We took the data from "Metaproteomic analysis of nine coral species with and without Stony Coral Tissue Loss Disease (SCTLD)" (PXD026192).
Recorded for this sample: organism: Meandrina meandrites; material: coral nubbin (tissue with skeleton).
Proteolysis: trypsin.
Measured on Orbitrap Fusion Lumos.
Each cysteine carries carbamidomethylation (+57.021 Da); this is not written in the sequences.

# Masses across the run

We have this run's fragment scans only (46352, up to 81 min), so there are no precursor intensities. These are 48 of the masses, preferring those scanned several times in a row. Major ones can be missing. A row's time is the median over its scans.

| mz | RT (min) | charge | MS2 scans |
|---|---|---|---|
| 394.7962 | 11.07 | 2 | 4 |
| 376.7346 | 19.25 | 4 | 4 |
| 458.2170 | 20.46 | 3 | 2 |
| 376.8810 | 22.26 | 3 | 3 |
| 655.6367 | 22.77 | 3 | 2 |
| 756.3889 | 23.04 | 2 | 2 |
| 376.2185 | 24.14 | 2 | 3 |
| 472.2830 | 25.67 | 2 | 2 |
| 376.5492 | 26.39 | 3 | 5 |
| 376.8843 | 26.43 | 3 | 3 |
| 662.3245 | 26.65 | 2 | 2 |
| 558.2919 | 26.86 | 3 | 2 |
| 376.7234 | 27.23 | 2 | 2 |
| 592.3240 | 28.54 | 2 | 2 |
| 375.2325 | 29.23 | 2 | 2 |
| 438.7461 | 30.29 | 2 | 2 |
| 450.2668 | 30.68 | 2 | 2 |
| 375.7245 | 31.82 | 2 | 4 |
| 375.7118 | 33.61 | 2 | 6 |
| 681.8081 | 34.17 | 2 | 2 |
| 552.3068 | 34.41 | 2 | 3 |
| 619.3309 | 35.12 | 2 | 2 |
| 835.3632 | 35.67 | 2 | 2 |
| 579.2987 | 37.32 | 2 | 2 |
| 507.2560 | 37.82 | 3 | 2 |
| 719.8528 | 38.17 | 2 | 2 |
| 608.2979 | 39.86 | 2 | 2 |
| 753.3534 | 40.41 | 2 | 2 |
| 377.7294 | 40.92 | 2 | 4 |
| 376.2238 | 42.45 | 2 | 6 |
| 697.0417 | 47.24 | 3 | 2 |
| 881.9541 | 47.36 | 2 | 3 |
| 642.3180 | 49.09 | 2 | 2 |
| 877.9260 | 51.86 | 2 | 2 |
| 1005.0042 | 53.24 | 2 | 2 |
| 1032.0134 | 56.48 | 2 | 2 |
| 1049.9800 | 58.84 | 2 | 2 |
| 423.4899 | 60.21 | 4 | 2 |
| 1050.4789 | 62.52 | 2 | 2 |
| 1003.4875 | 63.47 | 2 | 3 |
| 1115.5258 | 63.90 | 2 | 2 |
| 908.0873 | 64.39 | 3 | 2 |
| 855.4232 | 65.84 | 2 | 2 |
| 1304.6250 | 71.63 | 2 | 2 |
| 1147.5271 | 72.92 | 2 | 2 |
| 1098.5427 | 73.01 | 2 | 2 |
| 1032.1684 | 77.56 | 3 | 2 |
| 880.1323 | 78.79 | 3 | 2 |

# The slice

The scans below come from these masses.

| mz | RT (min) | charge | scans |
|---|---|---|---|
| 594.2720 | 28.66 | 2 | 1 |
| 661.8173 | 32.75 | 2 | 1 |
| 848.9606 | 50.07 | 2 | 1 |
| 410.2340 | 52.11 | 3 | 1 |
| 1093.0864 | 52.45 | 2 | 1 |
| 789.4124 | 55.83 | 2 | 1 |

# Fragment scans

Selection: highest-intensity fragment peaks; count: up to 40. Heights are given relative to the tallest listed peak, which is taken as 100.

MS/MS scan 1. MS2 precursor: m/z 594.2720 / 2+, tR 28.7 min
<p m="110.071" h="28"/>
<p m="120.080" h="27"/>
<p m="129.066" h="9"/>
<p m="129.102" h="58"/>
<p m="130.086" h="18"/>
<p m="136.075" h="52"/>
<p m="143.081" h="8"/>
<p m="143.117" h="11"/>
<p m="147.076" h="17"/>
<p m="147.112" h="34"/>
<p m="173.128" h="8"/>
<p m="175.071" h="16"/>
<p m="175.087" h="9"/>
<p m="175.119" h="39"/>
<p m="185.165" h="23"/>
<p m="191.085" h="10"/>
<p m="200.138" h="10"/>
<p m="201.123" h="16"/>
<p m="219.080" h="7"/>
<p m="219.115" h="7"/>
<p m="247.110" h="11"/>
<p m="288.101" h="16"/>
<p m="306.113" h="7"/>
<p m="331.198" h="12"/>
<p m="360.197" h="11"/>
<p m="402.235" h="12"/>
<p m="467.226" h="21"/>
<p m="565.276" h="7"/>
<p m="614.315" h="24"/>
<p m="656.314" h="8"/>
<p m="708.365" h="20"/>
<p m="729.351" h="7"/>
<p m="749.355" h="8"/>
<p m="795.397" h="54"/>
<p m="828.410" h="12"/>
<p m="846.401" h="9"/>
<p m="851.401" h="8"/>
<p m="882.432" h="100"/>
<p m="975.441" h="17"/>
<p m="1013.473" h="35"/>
Ions assigned:
ion	m/z
y1 +R	175.12
y3 +YE	467.23
y5 +LQ	708.37
y6 +S	795.40
y7 +S	882.43
y8 +M	1013.47
b2 +SS	175.07
b3 +M	306.11
b3-H2O	288.10
a2	147.08
int(SL-CO)	173.13
int(SM-CO)	191.09
int(SL)	201.12
int(SM)	219.08
imm. Y	136.08
Peptide matches:
1. SSMSSLQYER 99%

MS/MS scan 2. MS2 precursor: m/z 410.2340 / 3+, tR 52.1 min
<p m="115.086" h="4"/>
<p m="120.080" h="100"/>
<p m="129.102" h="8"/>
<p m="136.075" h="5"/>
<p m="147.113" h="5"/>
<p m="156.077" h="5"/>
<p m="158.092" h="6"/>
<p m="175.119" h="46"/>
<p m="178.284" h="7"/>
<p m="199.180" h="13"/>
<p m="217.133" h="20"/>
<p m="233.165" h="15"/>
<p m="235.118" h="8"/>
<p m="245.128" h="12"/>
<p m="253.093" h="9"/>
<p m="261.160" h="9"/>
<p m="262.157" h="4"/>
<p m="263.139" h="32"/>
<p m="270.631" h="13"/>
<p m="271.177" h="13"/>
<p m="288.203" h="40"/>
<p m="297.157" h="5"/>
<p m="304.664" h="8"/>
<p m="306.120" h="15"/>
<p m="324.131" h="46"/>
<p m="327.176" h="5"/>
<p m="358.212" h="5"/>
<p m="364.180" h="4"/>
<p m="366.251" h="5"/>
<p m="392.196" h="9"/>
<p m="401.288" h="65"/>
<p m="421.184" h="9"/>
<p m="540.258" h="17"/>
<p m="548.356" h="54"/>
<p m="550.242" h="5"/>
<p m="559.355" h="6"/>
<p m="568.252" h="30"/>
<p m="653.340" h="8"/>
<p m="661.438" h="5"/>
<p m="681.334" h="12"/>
Ions assigned:
ion	m/z
y1 +R	175.12
y2 +I	288.20
y3 +I	401.29
y4 +F	548.36
y5 +L	661.44
b3 +ADH	324.13
b4 +P	421.18
b5 +F	568.25
b6 +L	681.33
y1-NH3	158.09
y2-NH3	271.18
b3-H2O	306.12
b5-H2O	550.24
a5	540.26
a6	653.34
int(PF-CO)	217.13
int(FL-CO)	233.17
int(HP)	235.12
int(PF)	245.13
int(DH)	253.09
int(FL)	261.16
int(PFL)	358.21
imm. F	120.08
Peptide matches:
1. ADHPFLFIIR 50%
2. ADHPFLFLIR 50%
Leucine and isoleucine cannot be told apart here.

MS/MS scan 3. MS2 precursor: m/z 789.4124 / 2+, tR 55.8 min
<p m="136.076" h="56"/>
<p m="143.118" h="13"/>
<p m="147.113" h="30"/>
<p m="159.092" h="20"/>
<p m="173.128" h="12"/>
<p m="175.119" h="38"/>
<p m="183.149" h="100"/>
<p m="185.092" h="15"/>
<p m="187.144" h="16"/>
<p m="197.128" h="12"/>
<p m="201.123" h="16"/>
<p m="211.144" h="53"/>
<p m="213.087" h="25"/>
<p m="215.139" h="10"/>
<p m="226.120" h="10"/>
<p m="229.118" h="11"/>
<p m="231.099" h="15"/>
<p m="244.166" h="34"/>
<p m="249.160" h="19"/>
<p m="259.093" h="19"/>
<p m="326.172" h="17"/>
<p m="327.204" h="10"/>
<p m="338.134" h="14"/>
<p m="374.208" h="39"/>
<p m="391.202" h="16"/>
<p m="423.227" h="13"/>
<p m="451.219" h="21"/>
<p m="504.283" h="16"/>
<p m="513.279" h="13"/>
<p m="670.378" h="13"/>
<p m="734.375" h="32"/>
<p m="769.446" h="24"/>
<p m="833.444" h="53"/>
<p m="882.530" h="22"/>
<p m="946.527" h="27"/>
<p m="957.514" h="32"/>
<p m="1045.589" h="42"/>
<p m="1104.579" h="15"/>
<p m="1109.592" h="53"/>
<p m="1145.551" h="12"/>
Ions assigned:
ion	m/z
y1 +K	147.11
y2 +P	244.17
y3 +M(+15.99)	391.20
y4 +L	504.28
y6 +TE	734.38
y7 +V	833.44
y8 +I	946.53
y9 +Y	1109.59
b2 +EE	259.09
y3-CH4SO	327.20
y6-CH4SO	670.38
y7-CH4SO	769.45
y8-CH4SO	882.53
y9-CH4SO	1045.59
b3-H2O	338.13
b4-H2O	451.22
a2	231.10
int(PIY)	374.21
imm. Y	136.08
Peptide matches:
1. EEPIYIVTELM(+15.99)PK 99%
Further peaks fit a co-eluting peptide: DPIFFPSFIHTQK, 2+, precursor 788.91. Ions: b2 213.09, b3 326.17, y4 513.28, y8 957.51, y9 1104.58

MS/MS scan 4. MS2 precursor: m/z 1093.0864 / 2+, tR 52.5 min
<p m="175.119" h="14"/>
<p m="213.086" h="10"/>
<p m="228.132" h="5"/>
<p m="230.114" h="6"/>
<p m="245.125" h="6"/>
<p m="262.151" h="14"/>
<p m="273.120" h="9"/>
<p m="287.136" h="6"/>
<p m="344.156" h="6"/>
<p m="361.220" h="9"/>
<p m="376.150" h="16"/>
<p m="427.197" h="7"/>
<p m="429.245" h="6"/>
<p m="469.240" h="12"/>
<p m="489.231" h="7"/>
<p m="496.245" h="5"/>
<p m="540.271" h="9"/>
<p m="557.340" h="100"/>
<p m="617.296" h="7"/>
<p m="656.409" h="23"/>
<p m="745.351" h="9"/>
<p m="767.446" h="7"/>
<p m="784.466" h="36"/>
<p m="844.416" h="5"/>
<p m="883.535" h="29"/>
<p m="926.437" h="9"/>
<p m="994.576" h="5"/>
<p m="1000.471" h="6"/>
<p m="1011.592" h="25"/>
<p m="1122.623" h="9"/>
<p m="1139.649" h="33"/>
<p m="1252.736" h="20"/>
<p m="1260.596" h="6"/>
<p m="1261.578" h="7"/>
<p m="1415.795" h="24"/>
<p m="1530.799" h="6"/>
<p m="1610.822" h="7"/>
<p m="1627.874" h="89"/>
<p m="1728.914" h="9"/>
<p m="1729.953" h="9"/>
Ions assigned: -
Peptide matches: no peptide assigned

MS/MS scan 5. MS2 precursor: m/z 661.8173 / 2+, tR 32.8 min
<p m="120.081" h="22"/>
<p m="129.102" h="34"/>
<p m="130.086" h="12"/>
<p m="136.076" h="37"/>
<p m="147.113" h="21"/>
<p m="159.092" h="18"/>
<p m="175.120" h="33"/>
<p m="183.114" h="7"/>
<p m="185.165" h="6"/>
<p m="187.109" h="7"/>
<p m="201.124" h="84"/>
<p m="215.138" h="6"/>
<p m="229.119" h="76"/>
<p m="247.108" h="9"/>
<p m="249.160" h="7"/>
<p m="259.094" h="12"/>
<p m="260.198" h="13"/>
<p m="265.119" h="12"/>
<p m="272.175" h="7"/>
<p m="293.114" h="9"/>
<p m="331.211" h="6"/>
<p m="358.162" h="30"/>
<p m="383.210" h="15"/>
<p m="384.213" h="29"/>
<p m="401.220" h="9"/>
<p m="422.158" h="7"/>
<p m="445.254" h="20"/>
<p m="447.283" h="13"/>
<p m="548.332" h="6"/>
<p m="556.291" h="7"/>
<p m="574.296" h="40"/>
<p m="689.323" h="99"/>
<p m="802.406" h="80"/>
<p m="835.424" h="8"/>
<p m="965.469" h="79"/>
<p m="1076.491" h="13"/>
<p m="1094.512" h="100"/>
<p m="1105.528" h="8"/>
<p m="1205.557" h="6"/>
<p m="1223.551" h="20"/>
Ions assigned:
ion	m/z
y1 +R	175.12
y3 +GV	331.21
y4 +N	445.25
y5 +E	574.30
y6 +D	689.32
y7 +L	802.41
y8 +Y	965.47
y9 +E	1094.51
y10 +E	1223.55
b2 +VE	229.12
b3 +E	358.16
y5-H2O	556.29
y10-H2O	1205.56
a2	201.12
int(EE)	259.09
int(EY-CO)	265.12
int(EY)	293.11
int(EEY)	422.16
imm. Y	136.08
Peptide matches:
1. VEEYLDENGVR 50%
2. VEEYIDENGVR 50%
Leucine and isoleucine cannot be told apart here.

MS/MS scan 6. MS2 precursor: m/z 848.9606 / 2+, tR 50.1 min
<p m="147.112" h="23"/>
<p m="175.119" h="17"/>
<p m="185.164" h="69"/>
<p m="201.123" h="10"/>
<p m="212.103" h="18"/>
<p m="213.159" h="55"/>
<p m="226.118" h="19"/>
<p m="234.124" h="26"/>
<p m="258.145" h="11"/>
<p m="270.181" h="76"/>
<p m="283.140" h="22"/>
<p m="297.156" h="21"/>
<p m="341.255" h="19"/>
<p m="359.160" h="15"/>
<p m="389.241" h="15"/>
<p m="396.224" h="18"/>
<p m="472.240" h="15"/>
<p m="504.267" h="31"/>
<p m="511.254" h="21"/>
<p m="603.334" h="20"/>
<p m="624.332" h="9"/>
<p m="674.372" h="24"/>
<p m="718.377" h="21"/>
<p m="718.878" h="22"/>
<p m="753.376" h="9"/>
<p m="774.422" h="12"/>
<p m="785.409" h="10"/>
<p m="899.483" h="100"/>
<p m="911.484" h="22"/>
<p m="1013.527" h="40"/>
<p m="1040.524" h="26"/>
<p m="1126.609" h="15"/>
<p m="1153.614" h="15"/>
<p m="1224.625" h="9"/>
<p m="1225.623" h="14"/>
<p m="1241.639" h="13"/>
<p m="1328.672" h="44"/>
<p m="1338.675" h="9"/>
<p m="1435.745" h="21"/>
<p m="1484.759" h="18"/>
Ions assigned:
ion	m/z
y1 +K	147.11
y3 +LE	389.24
y4 +D	504.27
y5 +V	603.33
y6 +A	674.37
y8 +PQ	899.48
y9 +N	1013.53
y10 +I	1126.61
y11 +D	1241.64
y12 +S	1328.67
y14 +GV	1484.76
b2 +VL	213.16
b3 +G	270.18
y2-H2O	258.15
y7-NH3	785.41
a2	185.16
int(NP)	212.10
int(PQ)	226.12
int(PQA)	297.16
int(PQAV)	396.22
int(PQAVD)	511.25
int(PQAVDL)	624.33
Peptide matches:
1. VLGVSDINPQAVDLEK 99%

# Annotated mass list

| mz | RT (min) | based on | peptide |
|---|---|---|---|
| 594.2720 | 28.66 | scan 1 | SSMSSLQYER |
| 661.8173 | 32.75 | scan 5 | VEEYLDENGVR (I or L uncertain) |
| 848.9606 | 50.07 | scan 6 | VLGVSDINPQAVDLEK |
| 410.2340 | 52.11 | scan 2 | ADHPFLFIIR (I or L uncertain) |
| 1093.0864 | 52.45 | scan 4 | unassigned |
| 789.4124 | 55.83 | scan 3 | EEPIYIVTELM(+15.99)PK |